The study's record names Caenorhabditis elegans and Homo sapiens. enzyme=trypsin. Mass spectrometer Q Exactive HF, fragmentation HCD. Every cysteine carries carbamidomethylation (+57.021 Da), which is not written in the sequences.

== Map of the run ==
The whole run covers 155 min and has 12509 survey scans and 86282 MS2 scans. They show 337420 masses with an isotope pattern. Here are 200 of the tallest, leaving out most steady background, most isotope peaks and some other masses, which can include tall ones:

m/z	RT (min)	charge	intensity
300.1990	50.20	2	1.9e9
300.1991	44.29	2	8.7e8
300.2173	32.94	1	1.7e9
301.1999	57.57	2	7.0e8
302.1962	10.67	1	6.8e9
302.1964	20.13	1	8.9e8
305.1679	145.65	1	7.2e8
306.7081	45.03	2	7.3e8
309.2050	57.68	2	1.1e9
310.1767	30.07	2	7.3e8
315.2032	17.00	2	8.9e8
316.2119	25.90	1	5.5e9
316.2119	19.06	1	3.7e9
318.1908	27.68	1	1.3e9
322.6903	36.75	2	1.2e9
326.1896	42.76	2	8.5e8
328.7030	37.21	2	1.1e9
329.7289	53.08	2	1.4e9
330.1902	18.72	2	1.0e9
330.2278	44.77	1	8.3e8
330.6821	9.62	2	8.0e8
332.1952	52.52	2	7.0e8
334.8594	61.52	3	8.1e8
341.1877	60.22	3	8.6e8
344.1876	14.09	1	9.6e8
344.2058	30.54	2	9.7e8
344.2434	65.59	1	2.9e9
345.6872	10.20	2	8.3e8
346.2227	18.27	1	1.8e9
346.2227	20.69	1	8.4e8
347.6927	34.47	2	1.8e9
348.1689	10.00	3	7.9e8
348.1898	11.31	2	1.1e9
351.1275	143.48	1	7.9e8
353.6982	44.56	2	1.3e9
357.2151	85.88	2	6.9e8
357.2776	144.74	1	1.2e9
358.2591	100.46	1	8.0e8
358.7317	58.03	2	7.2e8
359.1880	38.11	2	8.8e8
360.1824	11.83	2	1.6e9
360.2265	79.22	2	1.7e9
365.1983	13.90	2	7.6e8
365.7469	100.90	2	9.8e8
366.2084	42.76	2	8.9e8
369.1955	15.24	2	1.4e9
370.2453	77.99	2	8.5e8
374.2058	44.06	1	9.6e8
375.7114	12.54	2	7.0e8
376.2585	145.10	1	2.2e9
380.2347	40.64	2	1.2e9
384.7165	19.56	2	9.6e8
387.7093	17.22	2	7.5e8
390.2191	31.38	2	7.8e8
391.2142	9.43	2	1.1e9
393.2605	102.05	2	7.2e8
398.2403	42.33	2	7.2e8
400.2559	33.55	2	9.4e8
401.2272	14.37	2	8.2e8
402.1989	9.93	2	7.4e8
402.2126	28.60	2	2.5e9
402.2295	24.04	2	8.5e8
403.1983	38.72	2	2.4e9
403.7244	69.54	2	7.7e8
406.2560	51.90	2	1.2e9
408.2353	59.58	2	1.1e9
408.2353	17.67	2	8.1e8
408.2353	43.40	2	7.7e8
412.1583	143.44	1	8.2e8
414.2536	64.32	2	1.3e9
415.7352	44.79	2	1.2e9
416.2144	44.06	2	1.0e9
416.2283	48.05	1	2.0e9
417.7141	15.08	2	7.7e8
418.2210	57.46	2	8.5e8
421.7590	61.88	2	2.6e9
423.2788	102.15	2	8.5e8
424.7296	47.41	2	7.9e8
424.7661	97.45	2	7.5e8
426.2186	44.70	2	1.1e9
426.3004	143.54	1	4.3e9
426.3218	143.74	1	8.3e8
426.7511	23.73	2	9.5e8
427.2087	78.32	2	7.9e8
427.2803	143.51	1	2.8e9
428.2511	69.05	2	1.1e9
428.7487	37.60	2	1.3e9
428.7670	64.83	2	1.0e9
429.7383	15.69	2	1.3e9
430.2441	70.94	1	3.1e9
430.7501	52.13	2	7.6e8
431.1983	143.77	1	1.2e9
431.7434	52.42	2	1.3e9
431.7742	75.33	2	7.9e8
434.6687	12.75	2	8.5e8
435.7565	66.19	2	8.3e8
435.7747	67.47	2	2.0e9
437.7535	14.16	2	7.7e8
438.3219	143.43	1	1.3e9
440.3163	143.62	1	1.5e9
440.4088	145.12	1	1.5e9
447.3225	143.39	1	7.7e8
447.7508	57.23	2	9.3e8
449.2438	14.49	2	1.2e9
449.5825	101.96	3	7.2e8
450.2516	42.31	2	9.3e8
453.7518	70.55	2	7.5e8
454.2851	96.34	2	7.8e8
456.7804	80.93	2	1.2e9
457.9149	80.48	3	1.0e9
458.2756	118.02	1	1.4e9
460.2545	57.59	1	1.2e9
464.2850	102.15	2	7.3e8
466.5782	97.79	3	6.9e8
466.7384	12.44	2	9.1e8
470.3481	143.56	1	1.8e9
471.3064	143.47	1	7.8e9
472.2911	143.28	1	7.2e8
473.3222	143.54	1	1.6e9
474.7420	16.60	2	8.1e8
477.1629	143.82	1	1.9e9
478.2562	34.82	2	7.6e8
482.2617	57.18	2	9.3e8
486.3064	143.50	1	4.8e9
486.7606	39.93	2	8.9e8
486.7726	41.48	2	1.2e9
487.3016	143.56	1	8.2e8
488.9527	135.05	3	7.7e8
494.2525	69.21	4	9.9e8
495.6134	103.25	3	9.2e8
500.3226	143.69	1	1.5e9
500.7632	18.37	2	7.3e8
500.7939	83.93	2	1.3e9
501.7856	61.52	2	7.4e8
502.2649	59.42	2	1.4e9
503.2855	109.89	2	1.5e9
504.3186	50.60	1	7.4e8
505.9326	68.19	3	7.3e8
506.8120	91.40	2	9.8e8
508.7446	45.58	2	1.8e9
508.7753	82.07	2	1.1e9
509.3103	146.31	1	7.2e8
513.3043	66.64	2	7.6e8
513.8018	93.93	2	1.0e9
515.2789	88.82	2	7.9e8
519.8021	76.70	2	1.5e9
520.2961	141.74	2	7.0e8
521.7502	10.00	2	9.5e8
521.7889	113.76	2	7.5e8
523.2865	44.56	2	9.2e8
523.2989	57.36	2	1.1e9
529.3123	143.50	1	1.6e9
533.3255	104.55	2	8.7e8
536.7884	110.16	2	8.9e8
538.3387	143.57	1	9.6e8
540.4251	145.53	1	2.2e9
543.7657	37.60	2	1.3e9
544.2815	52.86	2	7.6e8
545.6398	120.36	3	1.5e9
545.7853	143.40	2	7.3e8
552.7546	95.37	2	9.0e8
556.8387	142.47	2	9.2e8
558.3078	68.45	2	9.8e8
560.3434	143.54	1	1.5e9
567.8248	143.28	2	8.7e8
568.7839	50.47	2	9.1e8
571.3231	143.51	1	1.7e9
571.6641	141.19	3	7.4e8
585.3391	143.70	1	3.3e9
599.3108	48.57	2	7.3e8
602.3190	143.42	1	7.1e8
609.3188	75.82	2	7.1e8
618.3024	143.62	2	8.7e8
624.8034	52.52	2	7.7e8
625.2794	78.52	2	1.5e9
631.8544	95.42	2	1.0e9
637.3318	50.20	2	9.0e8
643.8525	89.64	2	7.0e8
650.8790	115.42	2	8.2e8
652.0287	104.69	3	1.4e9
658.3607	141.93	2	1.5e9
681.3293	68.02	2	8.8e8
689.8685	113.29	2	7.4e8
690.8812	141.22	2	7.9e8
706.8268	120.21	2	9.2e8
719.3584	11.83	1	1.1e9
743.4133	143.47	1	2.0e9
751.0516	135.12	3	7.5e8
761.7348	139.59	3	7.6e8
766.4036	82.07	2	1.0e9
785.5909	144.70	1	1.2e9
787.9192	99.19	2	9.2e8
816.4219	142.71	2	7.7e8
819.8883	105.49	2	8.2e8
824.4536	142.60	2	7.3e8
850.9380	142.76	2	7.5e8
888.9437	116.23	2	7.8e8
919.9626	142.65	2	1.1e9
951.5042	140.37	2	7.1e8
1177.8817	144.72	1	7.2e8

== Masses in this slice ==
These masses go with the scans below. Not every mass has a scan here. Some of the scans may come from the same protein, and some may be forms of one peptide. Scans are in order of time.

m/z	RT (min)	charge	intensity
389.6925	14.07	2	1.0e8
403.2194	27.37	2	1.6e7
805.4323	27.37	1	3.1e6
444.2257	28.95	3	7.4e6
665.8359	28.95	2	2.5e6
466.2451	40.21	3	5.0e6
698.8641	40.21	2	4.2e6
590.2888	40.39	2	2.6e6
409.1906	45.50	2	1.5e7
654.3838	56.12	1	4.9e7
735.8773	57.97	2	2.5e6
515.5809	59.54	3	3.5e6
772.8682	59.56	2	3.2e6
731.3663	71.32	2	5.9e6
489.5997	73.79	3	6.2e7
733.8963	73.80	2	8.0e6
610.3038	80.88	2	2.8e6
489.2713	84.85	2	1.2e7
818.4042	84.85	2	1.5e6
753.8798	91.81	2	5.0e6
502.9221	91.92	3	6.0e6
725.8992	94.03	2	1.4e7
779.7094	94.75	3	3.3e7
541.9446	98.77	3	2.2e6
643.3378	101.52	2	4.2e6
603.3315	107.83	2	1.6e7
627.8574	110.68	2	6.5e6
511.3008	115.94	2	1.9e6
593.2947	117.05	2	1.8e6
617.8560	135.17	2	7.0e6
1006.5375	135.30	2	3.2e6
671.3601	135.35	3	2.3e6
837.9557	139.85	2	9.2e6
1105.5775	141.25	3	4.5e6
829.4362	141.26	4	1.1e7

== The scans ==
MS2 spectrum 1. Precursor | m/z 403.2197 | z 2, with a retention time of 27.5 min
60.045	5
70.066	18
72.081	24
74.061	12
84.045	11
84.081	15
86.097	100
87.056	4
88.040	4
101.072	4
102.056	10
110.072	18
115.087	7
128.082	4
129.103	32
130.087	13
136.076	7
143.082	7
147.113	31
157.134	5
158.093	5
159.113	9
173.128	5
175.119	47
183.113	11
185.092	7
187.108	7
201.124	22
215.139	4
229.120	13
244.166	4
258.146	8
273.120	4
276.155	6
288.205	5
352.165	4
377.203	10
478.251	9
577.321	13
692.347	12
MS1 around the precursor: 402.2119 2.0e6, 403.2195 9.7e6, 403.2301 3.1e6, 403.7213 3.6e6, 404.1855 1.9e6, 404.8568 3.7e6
Possible sequences:
* LDVTTEK (confidence 0.99)
Assigned peaks: 86.10 (immonium L/I) | 129.10 (y1-H2O) | 147.11 (y1) | 72.08 (immonium V) | 201.12 (a2) | 84.08 (immonium K-NH3) | 130.09 (y1-NH3) | 229.12 (b2) | 577.32 (y5) | 74.06 (immonium T) | 692.35 (y6) | 84.05 (immonium E-H2O) | 377.20 (y3) | 102.06 (immonium E) | 478.25 (y4) | 258.15 (y2-H2O) | 276.16 (y2) | 88.04 (immonium D)

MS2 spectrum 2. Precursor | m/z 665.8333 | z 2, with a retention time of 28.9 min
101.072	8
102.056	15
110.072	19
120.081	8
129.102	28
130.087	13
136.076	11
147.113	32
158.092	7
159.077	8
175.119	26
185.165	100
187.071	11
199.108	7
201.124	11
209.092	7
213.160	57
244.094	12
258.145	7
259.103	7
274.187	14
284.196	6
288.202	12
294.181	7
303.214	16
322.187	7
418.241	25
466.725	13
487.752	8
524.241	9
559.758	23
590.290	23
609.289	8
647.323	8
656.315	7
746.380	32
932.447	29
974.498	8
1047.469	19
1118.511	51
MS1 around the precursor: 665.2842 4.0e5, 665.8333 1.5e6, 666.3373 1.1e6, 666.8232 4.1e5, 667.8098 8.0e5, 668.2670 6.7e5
Possible sequences:
* LVADGEGVGDDRK (confidence 0.99)
Assigned peaks: 185.17 (a2) | 213.16 (b2) | 1118.51 (y11) | 147.11 (y1) | 746.38 (y7) | 932.45 (y9) | 129.10 (y1-H2O) | 418.24 (y3) | 590.29 (y5) | 559.76 (y11 2+) | 1047.47 (y10) | 303.21 (y2) | 102.06 (immonium E) | 130.09 (y1-NH3) | 466.73 (y9 2+) | 244.09 (int(ADG)) | 187.07 (int(AD)) | 524.24 (y10 2+) | 159.08 (int(AD-CO)) | 609.29 (y12 2+) | 284.20 (b3)

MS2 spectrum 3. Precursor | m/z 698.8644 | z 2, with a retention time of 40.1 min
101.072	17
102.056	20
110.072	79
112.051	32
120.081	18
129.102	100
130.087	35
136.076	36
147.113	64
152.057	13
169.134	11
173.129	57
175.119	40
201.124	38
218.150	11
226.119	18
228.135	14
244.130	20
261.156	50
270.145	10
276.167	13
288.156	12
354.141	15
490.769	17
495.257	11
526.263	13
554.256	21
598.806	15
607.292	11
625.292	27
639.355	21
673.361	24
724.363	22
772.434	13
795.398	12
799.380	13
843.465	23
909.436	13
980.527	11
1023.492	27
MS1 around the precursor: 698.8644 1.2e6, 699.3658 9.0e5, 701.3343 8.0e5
Possible sequences:
* SLSEHAVANNLNK (confidence 0.99)
Assigned peaks: 129.10 (y1-H2O) | 110.07 (immonium H) | 147.11 (y1) | 173.13 (a2) | 261.16 (y2) | 201.12 (b2) | 130.09 (y1-NH3) | 1023.49 (b10) | 625.29 (b6) | 673.36 (y6) | 843.47 (y8) | 724.36 (b7) | 554.26 (b5) | 244.13 (y2-NH3) | 102.06 (immonium E) | 490.77 (y9 2+) | 598.81 (y11 2+) | 354.14 (int(SEH)) | 228.14 (int(NL)) | 772.43 (y7) | 909.44 (b9) | 526.26 (a5) | 795.40 (b8) | 288.16 (b3) | 607.29 (b6-H2O) | 980.53 (y9) | 270.15 (b3-H2O)

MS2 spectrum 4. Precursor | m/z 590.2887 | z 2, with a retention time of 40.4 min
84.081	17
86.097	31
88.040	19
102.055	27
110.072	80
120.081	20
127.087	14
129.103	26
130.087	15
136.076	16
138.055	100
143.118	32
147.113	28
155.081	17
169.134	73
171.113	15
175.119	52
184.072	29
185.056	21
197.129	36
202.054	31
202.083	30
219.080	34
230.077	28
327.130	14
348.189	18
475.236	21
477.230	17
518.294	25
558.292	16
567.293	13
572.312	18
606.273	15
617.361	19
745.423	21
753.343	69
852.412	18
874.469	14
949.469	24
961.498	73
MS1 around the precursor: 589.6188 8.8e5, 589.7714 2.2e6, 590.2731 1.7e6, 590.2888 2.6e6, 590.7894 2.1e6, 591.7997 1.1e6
Possible sequences:
* AM(+15.99)SEQVTLER (confidence 0.99)
Assigned peaks: 961.50 (y8) | 175.12 (y1) | 219.08 (b2) | 86.10 (immonium L/I) | 102.06 (immonium E) | 518.29 (y4) | 745.42 (y6) | 617.36 (y5) | 155.08 (b2-CH4SO) | 558.29 (parent-CH4SO 2+) | 874.47 (y7)
Another precursor seems to contribute: NDPVFEENSK, charge 2, m/z 589.77; its peaks: 147.11 (y1) | 230.08 (b2) | 327.13 (b3) | 348.19 (y3) | 477.23 (y4) | 606.27 (y5) | 753.34 (y6) | 852.41 (y7) | 949.47 (y8)

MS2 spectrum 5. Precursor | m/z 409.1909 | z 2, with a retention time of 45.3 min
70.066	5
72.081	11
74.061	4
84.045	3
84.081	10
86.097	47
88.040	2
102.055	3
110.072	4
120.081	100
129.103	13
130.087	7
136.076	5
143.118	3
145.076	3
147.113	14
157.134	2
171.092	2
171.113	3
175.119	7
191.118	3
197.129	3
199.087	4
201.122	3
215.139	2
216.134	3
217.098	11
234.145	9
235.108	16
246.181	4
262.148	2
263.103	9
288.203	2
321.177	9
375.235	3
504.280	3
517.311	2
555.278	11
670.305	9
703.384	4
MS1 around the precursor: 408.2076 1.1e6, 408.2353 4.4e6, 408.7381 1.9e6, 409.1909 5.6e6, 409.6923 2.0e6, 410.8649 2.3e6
Possible sequences:
* FDFSSSK (confidence 0.80)
Assigned peaks: 120.08 (immonium F) | 235.11 (a2) | 147.11 (y1) | 129.10 (y1-H2O) | 555.28 (y5) | 84.08 (immonium K-NH3) | 321.18 (y3) | 234.15 (y2) | 263.10 (b2) | 670.31 (y6) | 130.09 (y1-NH3) | 216.13 (y2-H2O) | 88.04 (immonium D)

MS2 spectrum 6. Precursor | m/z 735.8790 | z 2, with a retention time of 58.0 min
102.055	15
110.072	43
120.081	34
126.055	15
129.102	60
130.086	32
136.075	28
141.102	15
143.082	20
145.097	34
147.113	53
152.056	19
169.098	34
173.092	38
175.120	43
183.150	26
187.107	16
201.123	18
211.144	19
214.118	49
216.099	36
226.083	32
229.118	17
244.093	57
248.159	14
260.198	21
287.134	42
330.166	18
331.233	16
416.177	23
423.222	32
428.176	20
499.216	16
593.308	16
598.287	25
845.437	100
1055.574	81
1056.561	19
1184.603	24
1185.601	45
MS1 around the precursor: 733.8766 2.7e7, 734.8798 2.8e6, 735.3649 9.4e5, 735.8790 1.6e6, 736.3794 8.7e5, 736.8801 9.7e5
Possible sequences:
* TANEPLPTNDAVTK (confidence 0.90)
Assigned peaks: 845.44 (y8) | 1055.57 (y10) | 129.10 (y1-H2O) | 147.11 (y1) | 287.13 (b3) | 173.09 (b2) | 145.10 (a2) | 130.09 (y1-NH3) | 423.22 (y8 2+) | 598.29 (int(PTNDAV)) | 416.18 (b4) | 428.18 (int(PTND)) | 499.22 (int(PTNDA)) | 102.06 (immonium E) | 248.16 (y2)

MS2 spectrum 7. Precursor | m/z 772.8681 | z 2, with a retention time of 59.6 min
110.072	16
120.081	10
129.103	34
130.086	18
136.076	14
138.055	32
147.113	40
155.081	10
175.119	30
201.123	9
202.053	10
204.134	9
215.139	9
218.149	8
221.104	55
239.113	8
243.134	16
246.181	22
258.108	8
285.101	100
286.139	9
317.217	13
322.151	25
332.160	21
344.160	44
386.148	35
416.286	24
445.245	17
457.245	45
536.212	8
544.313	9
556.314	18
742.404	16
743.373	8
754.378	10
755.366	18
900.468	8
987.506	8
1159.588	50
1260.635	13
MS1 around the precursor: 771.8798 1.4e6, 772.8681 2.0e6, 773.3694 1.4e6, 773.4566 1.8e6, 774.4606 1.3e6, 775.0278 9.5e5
Possible sequences:
* M(+15.99)HTPDDTTVDGIVK (confidence 0.90)
Assigned peaks: 285.10 (b2) | 221.10 (b2-CH4SO) | 1159.59 (y11) | 147.11 (y1) | 386.15 (b3) | 129.10 (y1-H2O) | 322.15 (b3-CH4SO) | 416.29 (y4) | 246.18 (y2) | 130.09 (y1-NH3) | 110.07 (immonium H) | 1260.64 (y12) | 286.14 (int(DGI))

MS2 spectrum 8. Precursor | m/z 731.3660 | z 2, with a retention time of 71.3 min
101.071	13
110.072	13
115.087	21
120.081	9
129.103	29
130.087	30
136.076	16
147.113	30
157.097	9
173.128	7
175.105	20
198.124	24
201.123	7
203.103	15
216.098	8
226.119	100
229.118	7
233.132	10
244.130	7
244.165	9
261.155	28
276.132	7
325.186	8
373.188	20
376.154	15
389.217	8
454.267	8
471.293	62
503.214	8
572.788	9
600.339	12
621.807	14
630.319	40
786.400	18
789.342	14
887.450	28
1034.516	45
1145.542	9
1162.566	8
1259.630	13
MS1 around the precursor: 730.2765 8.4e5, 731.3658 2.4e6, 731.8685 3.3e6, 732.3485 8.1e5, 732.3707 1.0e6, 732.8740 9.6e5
Possible sequences:
* TTPQFTGEEPLNK (confidence 0.99)
Assigned peaks: 226.12 (int(PQ)) | 471.29 (y4) | 1034.52 (y9) | 630.32 (y11 2+) | 130.09 (y1-NH3) | 147.11 (y1) | 129.10 (y1-H2O) | 261.16 (y2) | 887.45 (y8) | 198.12 (int(PQ-CO)) | 373.19 (int(PQF)) | 175.11 (a2) | 786.40 (y7) | 203.10 (b2) | 621.81 (y11-NH3 2+) | 1259.63 (y11) | 101.07 (immonium Q) | 600.34 (y5) | 572.79 (y10-H2O 2+) | 1145.54 (y10-NH3) | 120.08 (immonium F) | 325.19 (int(PLN)) | 454.27 (y4-NH3) | 1162.57 (y10) | 244.13 (y2-NH3)

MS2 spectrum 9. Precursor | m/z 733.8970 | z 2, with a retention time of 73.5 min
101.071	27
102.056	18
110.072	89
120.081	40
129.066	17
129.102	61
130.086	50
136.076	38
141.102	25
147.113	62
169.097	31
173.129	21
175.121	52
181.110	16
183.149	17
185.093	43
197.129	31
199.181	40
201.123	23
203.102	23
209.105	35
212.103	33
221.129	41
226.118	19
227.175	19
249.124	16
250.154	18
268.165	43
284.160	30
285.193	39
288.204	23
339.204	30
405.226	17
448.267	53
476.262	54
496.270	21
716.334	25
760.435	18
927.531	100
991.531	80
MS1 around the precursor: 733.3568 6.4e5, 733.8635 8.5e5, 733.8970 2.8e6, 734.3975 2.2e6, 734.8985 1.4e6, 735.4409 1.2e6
Possible sequences:
* APVAHPPYINM(+15.99)IK (confidence 0.90)
Assigned peaks: 927.53 (y8-CH4SO) | 110.07 (immonium H) | 991.53 (y8) | 147.11 (y1) | 129.10 (y1-H2O) | 476.26 (b5) | 448.27 (a5) | 130.09 (y1-NH3) | 268.17 (b3) | 136.08 (immonium Y) | 169.10 (b2) | 339.20 (b4) | 141.10 (a2) | 496.27 (y8 2+) | 250.15 (b3-H2O) | 405.23 (int(PVAH))

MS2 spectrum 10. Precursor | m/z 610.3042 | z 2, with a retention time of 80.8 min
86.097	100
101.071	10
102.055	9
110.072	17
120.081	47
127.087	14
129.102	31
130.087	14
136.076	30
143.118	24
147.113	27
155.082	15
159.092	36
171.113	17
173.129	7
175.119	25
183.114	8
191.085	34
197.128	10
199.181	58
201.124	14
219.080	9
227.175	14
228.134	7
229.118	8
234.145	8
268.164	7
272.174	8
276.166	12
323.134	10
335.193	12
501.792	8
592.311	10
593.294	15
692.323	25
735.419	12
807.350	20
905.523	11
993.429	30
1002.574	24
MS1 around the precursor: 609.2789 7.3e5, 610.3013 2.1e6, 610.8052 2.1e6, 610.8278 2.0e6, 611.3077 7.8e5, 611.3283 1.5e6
Possible sequences:
* LIWDGTEETR (confidence 0.99)
Assigned peaks: 86.10 (immonium L/I) | 199.18 (a2) | 159.09 (immonium W) | 993.43 (y8) | 175.12 (y1) | 692.32 (y6) | 807.35 (y7) | 227.18 (b2) | 276.17 (y2) | 102.06 (immonium E)

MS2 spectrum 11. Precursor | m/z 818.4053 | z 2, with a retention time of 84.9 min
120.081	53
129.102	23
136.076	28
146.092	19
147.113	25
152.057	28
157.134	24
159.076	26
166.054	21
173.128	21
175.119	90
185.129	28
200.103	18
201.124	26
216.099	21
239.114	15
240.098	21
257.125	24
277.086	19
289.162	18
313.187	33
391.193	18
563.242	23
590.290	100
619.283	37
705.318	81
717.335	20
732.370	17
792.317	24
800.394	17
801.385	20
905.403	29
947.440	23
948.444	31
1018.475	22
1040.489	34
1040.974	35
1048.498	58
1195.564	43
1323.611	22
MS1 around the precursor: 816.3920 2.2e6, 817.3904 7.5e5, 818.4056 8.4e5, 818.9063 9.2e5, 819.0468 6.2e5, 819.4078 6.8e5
Possible sequences:
* LAQQFTELN(+0.98)GAASER (confidence 0.99)
Assigned peaks: 590.29 (y6) | 175.12 (y1) | 705.32 (y7) | 1048.50 (y10) | 120.08 (immonium F) | 1195.56 (y11) | 313.19 (b3) | 185.13 (b2) | 159.08 (int(AS)) | 257.13 (int(QQ)) | 157.13 (a2) | 947.44 (y9) | 1323.61 (y12) | 801.39 (b7-NH3) | 717.34 (y13-H2O 2+) | 200.10 (int(AQ)) | 391.19 (y3) | 800.39 (b7-H2O)

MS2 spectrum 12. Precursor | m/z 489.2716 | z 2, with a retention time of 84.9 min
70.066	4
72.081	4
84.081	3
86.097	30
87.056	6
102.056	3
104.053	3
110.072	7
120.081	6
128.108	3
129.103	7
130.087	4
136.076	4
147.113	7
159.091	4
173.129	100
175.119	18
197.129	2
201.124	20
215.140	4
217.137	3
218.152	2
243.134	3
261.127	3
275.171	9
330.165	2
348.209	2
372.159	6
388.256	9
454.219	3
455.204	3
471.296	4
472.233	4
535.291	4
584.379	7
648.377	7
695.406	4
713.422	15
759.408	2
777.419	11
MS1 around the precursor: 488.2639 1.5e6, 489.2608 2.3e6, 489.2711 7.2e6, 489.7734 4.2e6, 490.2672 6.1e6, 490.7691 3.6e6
Possible sequences:
* SLELM(+15.99)LGAK (confidence 0.99)
Assigned peaks: 173.13 (a2) | 86.10 (immonium L/I) | 201.12 (b2) | 713.42 (y7-CH4SO) | 777.42 (y7) | 275.17 (y3) | 388.26 (y4) | 648.38 (y6) | 129.10 (y1-H2O) | 147.11 (y1) | 584.38 (y6-CH4SO) | 471.30 (y5-CH4SO) | 215.14 (int(LE-CO)) | 535.29 (y5) | 130.09 (y1-NH3) | 243.13 (int(LE)) | 102.06 (immonium E) | 84.08 (immonium K-NH3) | 261.13 (int(LM(+15.99))) | 104.05 (immonium M) | 330.17 (b3) | 218.15 (y2) | 759.41 (y7-H2O)

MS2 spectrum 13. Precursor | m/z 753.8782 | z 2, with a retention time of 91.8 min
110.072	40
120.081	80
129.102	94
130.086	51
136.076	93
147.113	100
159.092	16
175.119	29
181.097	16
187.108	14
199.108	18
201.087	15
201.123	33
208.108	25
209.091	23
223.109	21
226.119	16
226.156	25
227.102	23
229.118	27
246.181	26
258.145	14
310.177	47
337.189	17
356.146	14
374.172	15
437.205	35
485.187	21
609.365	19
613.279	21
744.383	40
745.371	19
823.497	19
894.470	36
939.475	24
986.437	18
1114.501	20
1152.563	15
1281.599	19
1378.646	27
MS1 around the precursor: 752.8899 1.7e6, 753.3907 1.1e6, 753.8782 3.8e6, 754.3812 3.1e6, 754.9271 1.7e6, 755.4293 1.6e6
Possible sequences:
* KPEEEPFEQFVK (confidence 0.99)
Assigned peaks: 147.11 (y1) | 129.10 (y1-H2O) | 120.08 (immonium F) | 130.09 (y1-NH3) | 894.47 (y7) | 1378.65 (y11) | 246.18 (y2) | 226.16 (b2) | 485.19 (int(PEEE)) | 613.28 (b5) | 1114.50 (b9) | 745.37 (parent-NH3 2+) | 1281.60 (y10) | 986.44 (b8) | 337.19 (b3-H2O) | 374.17 (int(EPF)) | 1152.56 (y9) | 356.15 (int(PEE))

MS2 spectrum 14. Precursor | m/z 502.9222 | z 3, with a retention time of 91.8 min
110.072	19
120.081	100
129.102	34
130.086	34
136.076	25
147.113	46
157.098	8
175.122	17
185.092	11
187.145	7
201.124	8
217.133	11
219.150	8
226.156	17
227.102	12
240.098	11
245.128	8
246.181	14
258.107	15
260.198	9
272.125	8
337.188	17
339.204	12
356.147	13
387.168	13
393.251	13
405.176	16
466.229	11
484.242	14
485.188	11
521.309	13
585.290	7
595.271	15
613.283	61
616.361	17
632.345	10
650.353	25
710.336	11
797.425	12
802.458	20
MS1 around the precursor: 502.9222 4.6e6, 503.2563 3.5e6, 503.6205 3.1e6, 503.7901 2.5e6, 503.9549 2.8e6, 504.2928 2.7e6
Same neutral mass as scan 13, in a different charge state and at about the same time. The peaks in common include scan 13's b2, b5, y1 and y2.
Possible sequences:
* KPEEEPFEQFVK (confidence 0.99)
Assigned peaks: 120.08 (immonium F) | 613.28 (b5) | 147.11 (y1) | 129.10 (y1-H2O) | 130.09 (y1-NH3) | 650.35 (y5) | 226.16 (b2) | 337.19 (b3-H2O) | 405.18 (int(FEQ)) | 595.27 (b5-H2O) | 258.11 (int(EQ)) | 246.18 (y2) | 484.24 (b4) | 393.25 (y3) | 387.17 (int(FEQ-H2O)) | 521.31 (y4) | 356.15 (int(PEE)) | 797.43 (y6) | 227.10 (int(PE)) | 240.10 (int(EQ-H2O)) | 710.34 (b6) | 485.19 (int(PEEE)) | 466.23 (b4-H2O) | 217.13 (int(PF-CO)) | 632.35 (y5-H2O) | 245.13 (int(PF)) | 585.29 (a5)

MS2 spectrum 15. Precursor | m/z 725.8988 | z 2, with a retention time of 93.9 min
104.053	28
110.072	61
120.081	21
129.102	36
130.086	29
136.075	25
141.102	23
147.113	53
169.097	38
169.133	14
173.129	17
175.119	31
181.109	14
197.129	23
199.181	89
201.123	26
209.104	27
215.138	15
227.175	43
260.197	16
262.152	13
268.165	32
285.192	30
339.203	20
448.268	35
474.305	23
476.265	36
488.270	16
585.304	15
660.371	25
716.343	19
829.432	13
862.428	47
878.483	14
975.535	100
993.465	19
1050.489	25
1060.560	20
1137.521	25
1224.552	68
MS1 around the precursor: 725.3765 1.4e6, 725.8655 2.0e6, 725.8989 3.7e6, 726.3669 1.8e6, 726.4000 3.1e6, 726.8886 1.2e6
Compared with scan 9, this peptide measures about 16.00 Da lighter. Recurring here: that scan's b2, b3, b4, b5 and y1. Shifted by that mass, divided by the ion's charge: scan 9's y8 to 975.54, y8 2+ to 488.27.
Possible sequences:
* APVAHPPYINMIK (confidence 0.99)
Assigned peaks: 975.54 (y8) | 110.07 (immonium H) | 147.11 (y1) | 169.10 (b2) | 129.10 (y1-H2O) | 476.27 (b5) | 448.27 (a5) | 268.17 (b3) | 130.09 (y1-NH3) | 104.05 (immonium M) | 209.10 (int(AH)) | 136.08 (immonium Y) | 197.13 (int(PV)) | 141.10 (a2) | 1060.56 (b10) | 339.20 (b4) | 716.34 (int(PPYINM)) | 260.20 (y2) | 488.27 (y8 2+) | 585.30 (int(PPYIN)) | 878.48 (y7) | 169.13 (int(PV-CO)) | 181.11 (int(AH-CO))

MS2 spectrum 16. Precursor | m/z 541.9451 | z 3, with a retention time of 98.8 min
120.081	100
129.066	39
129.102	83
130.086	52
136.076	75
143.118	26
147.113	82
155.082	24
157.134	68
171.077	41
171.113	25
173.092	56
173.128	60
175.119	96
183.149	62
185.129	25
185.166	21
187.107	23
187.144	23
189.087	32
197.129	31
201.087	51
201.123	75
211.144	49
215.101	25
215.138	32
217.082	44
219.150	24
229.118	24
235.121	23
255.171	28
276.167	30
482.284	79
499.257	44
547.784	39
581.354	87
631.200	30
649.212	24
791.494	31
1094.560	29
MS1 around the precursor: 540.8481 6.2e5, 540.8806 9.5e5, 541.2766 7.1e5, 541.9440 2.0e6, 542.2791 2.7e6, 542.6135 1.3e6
Possible sequences:
* ALPM(+15.99)DDSSPIVGHIR (confidence 0.90)
Assigned peaks: 175.12 (y1) | 581.35 (y5) | 482.28 (y4) | 157.13 (a2) | 791.49 (y7) | 185.13 (b2) | 649.21 (int(PM(+15.99)DDSS))

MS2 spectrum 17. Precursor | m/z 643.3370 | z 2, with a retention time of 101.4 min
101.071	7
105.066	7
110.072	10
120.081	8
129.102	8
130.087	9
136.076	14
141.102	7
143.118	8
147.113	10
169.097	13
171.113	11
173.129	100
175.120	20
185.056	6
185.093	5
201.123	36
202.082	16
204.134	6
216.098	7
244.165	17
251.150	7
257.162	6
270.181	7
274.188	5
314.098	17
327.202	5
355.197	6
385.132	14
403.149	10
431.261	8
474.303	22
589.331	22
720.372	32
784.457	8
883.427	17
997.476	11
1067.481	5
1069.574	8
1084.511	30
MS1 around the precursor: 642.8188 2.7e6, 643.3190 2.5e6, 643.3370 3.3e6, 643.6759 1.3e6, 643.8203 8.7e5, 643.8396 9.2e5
Possible sequences:
* (+42.01)-SDSAVVAAAVEPK (confidence 0.90)
Assigned peaks: 314.10 (b3-H2O) | 244.17 (y2) | 385.13 (b4-H2O) | 403.15 (b4) | 147.11 (y1) | 130.09 (y1-NH3) | 129.10 (y1-H2O) | 784.46 (y8) | 355.20 (y3-H2O)

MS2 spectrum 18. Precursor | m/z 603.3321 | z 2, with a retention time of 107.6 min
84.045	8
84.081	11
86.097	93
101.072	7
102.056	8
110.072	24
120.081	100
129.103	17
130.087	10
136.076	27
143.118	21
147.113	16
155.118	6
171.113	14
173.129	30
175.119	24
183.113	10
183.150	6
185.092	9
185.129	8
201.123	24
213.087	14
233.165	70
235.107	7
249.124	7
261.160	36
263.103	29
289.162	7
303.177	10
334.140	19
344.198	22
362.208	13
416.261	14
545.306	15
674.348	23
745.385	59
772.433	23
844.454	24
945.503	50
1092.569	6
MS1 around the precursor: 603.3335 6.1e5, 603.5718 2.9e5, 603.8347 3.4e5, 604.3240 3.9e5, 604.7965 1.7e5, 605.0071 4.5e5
Possible sequences:
* LFTVAEEIGAR (confidence 0.99)
Assigned peaks: 120.08 (immonium F) | 86.10 (immonium L/I) | 233.17 (a2) | 745.39 (y7) | 945.50 (y9) | 261.16 (b2) | 173.13 (int(TV-CO)) | 201.12 (int(TV)) | 844.45 (y8) | 175.12 (y1) | 674.35 (y6) | 344.20 (b3-H2O) | 143.12 (int(VA-CO)) | 545.31 (y5) | 416.26 (y4) | 171.11 (int(VA)) | 362.21 (b3) | 303.18 (y3) | 183.11 (int(TV-H2O)) | 84.05 (immonium E-H2O) | 102.06 (immonium E) | 249.12 (int(FT)) | 1092.57 (y10)

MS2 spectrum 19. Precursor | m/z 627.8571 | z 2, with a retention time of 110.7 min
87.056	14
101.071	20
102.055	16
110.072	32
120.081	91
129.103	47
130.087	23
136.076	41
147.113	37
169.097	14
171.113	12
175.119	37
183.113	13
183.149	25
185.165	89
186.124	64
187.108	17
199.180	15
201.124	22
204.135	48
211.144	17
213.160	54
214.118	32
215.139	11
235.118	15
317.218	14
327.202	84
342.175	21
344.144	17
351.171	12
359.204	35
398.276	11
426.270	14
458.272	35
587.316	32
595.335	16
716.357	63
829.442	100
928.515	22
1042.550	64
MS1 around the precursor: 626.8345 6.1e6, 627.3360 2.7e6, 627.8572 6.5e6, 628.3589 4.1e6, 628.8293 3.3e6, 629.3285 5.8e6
Possible sequences:
* LVNVLEEVPSR (confidence 0.99)
Assigned peaks: 829.44 (y7) | 185.17 (a2) | 327.20 (b3) | 1042.55 (y9) | 186.12 (int(VN-CO)) | 716.36 (y6) | 213.16 (b2) | 175.12 (y1) | 359.20 (y3) | 458.27 (y4) | 214.12 (int(VN)) | 587.32 (y5) | 928.52 (y8) | 342.18 (y3-NH3) | 102.06 (immonium E) | 426.27 (b4) | 87.06 (immonium N) | 398.28 (a4)

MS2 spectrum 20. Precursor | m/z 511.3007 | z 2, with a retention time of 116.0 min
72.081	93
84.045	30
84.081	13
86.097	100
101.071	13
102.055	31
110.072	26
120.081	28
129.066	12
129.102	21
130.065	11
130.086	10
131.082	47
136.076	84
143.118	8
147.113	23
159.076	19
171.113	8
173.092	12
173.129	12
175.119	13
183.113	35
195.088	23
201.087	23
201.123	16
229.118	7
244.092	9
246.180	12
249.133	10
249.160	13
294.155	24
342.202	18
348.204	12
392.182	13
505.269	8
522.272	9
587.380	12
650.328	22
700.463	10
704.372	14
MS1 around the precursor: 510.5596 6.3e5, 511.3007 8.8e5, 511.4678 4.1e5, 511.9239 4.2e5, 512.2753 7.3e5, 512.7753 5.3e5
Possible sequences:
* SAYIDLIVK (confidence 0.85)
Assigned peaks: 86.10 (immonium L/I) | 72.08 (immonium V) | 136.08 (immonium Y) | 131.08 (a2) | 147.11 (y1) | 129.10 (y1-H2O) | 159.08 (b2) | 342.20 (int(IDL)) | 201.12 (int(ID-CO)) | 84.08 (immonium K-NH3) | 392.18 (int(YID)) | 246.18 (y2) | 587.38 (y5) | 130.09 (y1-NH3) | 700.46 (y6) | 505.27 (int(YIDL)) | 229.12 (int(ID))

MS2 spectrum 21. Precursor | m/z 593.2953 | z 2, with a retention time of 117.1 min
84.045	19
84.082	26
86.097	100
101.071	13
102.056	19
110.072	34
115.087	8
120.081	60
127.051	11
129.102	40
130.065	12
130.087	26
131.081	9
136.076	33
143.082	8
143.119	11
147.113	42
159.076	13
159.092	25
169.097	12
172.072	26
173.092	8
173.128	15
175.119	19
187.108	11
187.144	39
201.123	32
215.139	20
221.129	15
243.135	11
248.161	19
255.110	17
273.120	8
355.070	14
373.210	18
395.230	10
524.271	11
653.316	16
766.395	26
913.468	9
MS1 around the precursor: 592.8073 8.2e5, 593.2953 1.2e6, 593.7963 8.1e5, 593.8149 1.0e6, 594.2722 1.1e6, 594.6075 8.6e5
Possible sequences:
* GNTFLEEFTK (confidence 0.99)
Assigned peaks: 86.10 (immonium L/I) | 120.08 (immonium F) | 147.11 (y1) | 129.10 (y1-H2O) | 130.09 (y1-NH3) | 84.08 (immonium K-NH3) | 172.07 (b2) | 766.40 (y6) | 215.14 (int(LE-CO)) | 84.05 (immonium E-H2O) | 102.06 (immonium E) | 248.16 (y2) | 255.11 (b3-H2O) | 653.32 (y5) | 524.27 (y4) | 243.14 (int(LE)) | 395.23 (y3) | 913.47 (y7) | 273.12 (b3)

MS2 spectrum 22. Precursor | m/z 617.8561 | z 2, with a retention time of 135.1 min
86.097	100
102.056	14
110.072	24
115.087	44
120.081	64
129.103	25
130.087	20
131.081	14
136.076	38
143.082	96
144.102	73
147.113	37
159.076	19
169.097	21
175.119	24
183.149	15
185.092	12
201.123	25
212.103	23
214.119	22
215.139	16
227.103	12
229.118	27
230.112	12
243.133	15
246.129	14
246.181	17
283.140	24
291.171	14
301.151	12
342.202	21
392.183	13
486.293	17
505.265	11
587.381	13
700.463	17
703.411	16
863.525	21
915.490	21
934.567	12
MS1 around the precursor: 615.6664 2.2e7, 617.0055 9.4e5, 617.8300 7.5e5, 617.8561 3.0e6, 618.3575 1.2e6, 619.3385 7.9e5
Against scan 20, the neutral mass is about 213.11 Da heavier. Shared peaks include that scan's y1, y2, y5 and y6.
Possible sequences:
* AAASAYIDLIVK (confidence 0.99)
Assigned peaks: 86.10 (immonium L/I) | 143.08 (b2) | 115.09 (a2) | 136.08 (immonium Y) | 147.11 (y1) | 229.12 (int(ID)) | 129.10 (y1-H2O) | 201.12 (int(ID-CO)) | 283.14 (b4-H2O) | 212.10 (int(AAS-H2O)) | 214.12 (b3) | 342.20 (int(IDL)) | 863.53 (y7) | 130.09 (y1-NH3) | 159.08 (int(AS)) | 246.18 (y2) | 700.46 (y6) | 131.08 (int(AS-CO)) | 587.38 (y5) | 392.18 (int(YID)) | 934.57 (y8) | 230.11 (int(AAS)) | 301.15 (b4) | 505.27 (int(YIDL))

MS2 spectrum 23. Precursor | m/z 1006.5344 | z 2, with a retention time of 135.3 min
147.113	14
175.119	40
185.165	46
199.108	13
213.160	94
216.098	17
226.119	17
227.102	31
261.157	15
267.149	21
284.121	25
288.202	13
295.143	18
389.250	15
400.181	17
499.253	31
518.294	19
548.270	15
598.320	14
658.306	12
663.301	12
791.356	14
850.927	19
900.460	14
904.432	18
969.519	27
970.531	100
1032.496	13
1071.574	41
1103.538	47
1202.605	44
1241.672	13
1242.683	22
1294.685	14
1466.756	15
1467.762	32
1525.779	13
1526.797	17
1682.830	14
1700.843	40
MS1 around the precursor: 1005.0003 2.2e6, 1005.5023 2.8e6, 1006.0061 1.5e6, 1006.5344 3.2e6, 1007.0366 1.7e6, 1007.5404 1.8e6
Possible sequences:
* VLVPSTNVVAQLQDDATNK (confidence 0.99)
Assigned peaks: 213.16 (b2) | 1103.54 (y10) | 185.17 (a2) | 1202.61 (y11) | 1700.84 (y16) | 499.25 (int(PSTNV)) | 850.93 (y16 2+) | 904.43 (y8) | 216.10 (int(TN)) | 400.18 (int(PSTN)) | 261.16 (y2) | 548.27 (y5) | 598.32 (int(PSTNVV)) | 1682.83 (y16-H2O) | 791.36 (y7) | 147.11 (y1) | 900.46 (y17 2+) | 1032.50 (y9) | 663.30 (y6)

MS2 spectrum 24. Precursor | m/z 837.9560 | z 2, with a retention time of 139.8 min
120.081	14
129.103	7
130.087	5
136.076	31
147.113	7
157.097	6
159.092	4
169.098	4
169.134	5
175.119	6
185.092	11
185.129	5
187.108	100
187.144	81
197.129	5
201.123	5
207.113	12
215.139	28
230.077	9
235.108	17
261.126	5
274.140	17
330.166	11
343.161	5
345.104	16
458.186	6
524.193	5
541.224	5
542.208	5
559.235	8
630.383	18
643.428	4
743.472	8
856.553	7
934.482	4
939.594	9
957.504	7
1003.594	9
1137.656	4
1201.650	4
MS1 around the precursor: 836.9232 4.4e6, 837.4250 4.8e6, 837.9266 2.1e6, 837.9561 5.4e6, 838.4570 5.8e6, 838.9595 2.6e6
Possible sequences: unidentified

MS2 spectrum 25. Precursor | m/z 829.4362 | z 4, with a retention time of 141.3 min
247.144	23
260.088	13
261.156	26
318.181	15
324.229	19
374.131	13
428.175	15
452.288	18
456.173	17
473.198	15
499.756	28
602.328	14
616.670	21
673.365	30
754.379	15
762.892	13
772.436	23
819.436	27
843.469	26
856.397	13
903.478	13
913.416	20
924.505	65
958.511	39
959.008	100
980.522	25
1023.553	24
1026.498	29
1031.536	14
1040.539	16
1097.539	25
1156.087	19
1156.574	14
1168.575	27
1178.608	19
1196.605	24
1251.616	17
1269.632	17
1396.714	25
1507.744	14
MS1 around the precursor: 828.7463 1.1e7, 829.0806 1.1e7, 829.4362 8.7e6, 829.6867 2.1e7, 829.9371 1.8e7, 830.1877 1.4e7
Relative to scan 3, this peptide measures about 1918.00 Da heavier. The peaks in common include that scan's y2, y6, y7, y8 and y9.
Possible sequences:
* SGDNVFVHGIAATPTPLLQSLSEHAVANNLNK (confidence 0.99)
Assigned peaks: 924.51 (y17 2+) | 673.37 (y6) | 1026.50 (b10) | 1168.58 (b12) | 819.44 (y15 2+) | 261.16 (y2) | 843.47 (y8) | 1097.54 (b11) | 1396.71 (y13) | 980.52 (y9) | 1196.61 (y11) | 1023.55 (y19 2+) | 772.44 (y7) | 247.14 (int(VF)) | 616.67 (y17 3+) | 913.42 (b9) | 324.23 (int(PLL)) | 452.29 (int(PLLQ)) | 1251.62 (b13-H2O) | 1269.63 (b13) | 456.17 (b5-NH3) | 473.20 (b5) | 754.38 (y14-NH3 2+) | 602.33 (y5) | 1507.74 (y14-NH3) | 762.89 (y14 2+) | 856.40 (b8) | 374.13 (b4) | 260.09 (b3)

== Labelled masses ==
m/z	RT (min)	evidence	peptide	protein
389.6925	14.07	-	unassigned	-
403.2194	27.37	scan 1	LDVTTEK	copb-1
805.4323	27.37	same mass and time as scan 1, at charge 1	LDVTTEK	copb-1
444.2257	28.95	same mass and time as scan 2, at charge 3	LVADGEGVGDDRK	thoc-7
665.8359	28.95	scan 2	LVADGEGVGDDRK	thoc-7
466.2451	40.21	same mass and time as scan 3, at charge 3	SLSEHAVANNLNK	acer-1
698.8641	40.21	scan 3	SLSEHAVANNLNK	acer-1
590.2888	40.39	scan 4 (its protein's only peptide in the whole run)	AM(+15.99)SEQVTLER	ptc-3 (rests on one peptide)
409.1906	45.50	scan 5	FDFSSSK (uncertain)	copb-1, if the peptide is right
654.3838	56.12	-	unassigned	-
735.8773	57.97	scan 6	TANEPLPTNDAVTK	Decapping nuclease (O62317)
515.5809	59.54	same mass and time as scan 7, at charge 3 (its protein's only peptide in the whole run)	M(+15.99)HTPDDTTVDGIVK	Activin types I and II receptor domain-containing protein (Q7YX64) (rests on one peptide)
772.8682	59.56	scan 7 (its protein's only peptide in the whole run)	M(+15.99)HTPDDTTVDGIVK	Activin types I and II receptor domain-containing protein (Q7YX64) (rests on one peptide)
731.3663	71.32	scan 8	TTPQFTGEEPLNK	mpst-3
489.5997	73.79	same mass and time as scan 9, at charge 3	APVAHPPYINM(+15.99)IK	his-24
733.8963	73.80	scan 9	APVAHPPYINM(+15.99)IK	his-24
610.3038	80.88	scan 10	LIWDGTEETR	prp-21
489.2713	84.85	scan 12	SLELM(+15.99)LGAK	copb-1
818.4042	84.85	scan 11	LAQQFTELN(+0.98)GAASER	copb-1
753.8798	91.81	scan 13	KPEEEPFEQFVK	math-33
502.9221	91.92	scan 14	KPEEEPFEQFVK	math-33
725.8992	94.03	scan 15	APVAHPPYINMIK	his-24
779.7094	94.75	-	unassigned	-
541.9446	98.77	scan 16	ALPM(+15.99)DDSSPIVGHIR	copb-1
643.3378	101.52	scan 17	(+42.01)-SDSAVVAAAVEPK	his-24
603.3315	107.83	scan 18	LFTVAEEIGAR	math-33
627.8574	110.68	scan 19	LVNVLEEVPSR	thoc-7
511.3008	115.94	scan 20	SAYIDLIVK	copb-1
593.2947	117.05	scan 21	GNTFLEEFTK	Decapping nuclease (O62317)
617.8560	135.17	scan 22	AAASAYIDLIVK	copb-1
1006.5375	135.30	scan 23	VLVPSTNVVAQLQDDATNK	prp-21
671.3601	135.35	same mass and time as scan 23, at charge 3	VLVPSTNVVAQLQDDATNK	prp-21
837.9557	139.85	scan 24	unassigned	-
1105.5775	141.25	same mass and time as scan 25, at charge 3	SGDNVFVHGIAATPTPLLQSLSEHAVANNLNK	acer-1
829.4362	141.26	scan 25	SGDNVFVHGIAATPTPLLQSLSEHAVANNLNK	acer-1

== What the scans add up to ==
- Scans 1, 11, 12, 16, 20 and 22: 6 peptides of Coatomer subunit beta (copb-1, Q9TYL9). These scans cover residues 281-292, 564-578, 641-649, 654-660 and 923-937 of its 971 residues. Scan 5 may belong here too.
- Scans 2 and 19: 2 peptides of THO complex subunit 7 homolog (thoc-7, Q9U3S3). These scans cover residues 10-22 and 117-127 of its 210 residues.
- Scans 3 and 25: 2 peptides of Acetyl-CoA hydrolase (acer-1, Q18599). These scans cover residues 52-83 of its 471 residues.
- Scans 6 and 21: 2 peptides of Decapping nuclease (CELE_M01G12.9, O62317). These scans cover residues 146-159 and 452-461 of its 469 residues.
- Scans 9, 15 and 17: 2 peptides of Histone 24 (his-24, P10771). These scans cover residues 2-14 and 34-46 of its 208 residues.
- Scans 10 and 23: 2 peptides of Pre-RNA processing 21 (prp-21, G5ECL3). These scans cover residues 186-204 and 441-450 of its 655 residues.
- Scans 13, 14 and 18: 2 peptides of Ubiquitin carboxyl-terminal hydrolase 7 (math-33, Q7JKC3). These scans cover residues 819-830 and 838-848 of its 1135 residues.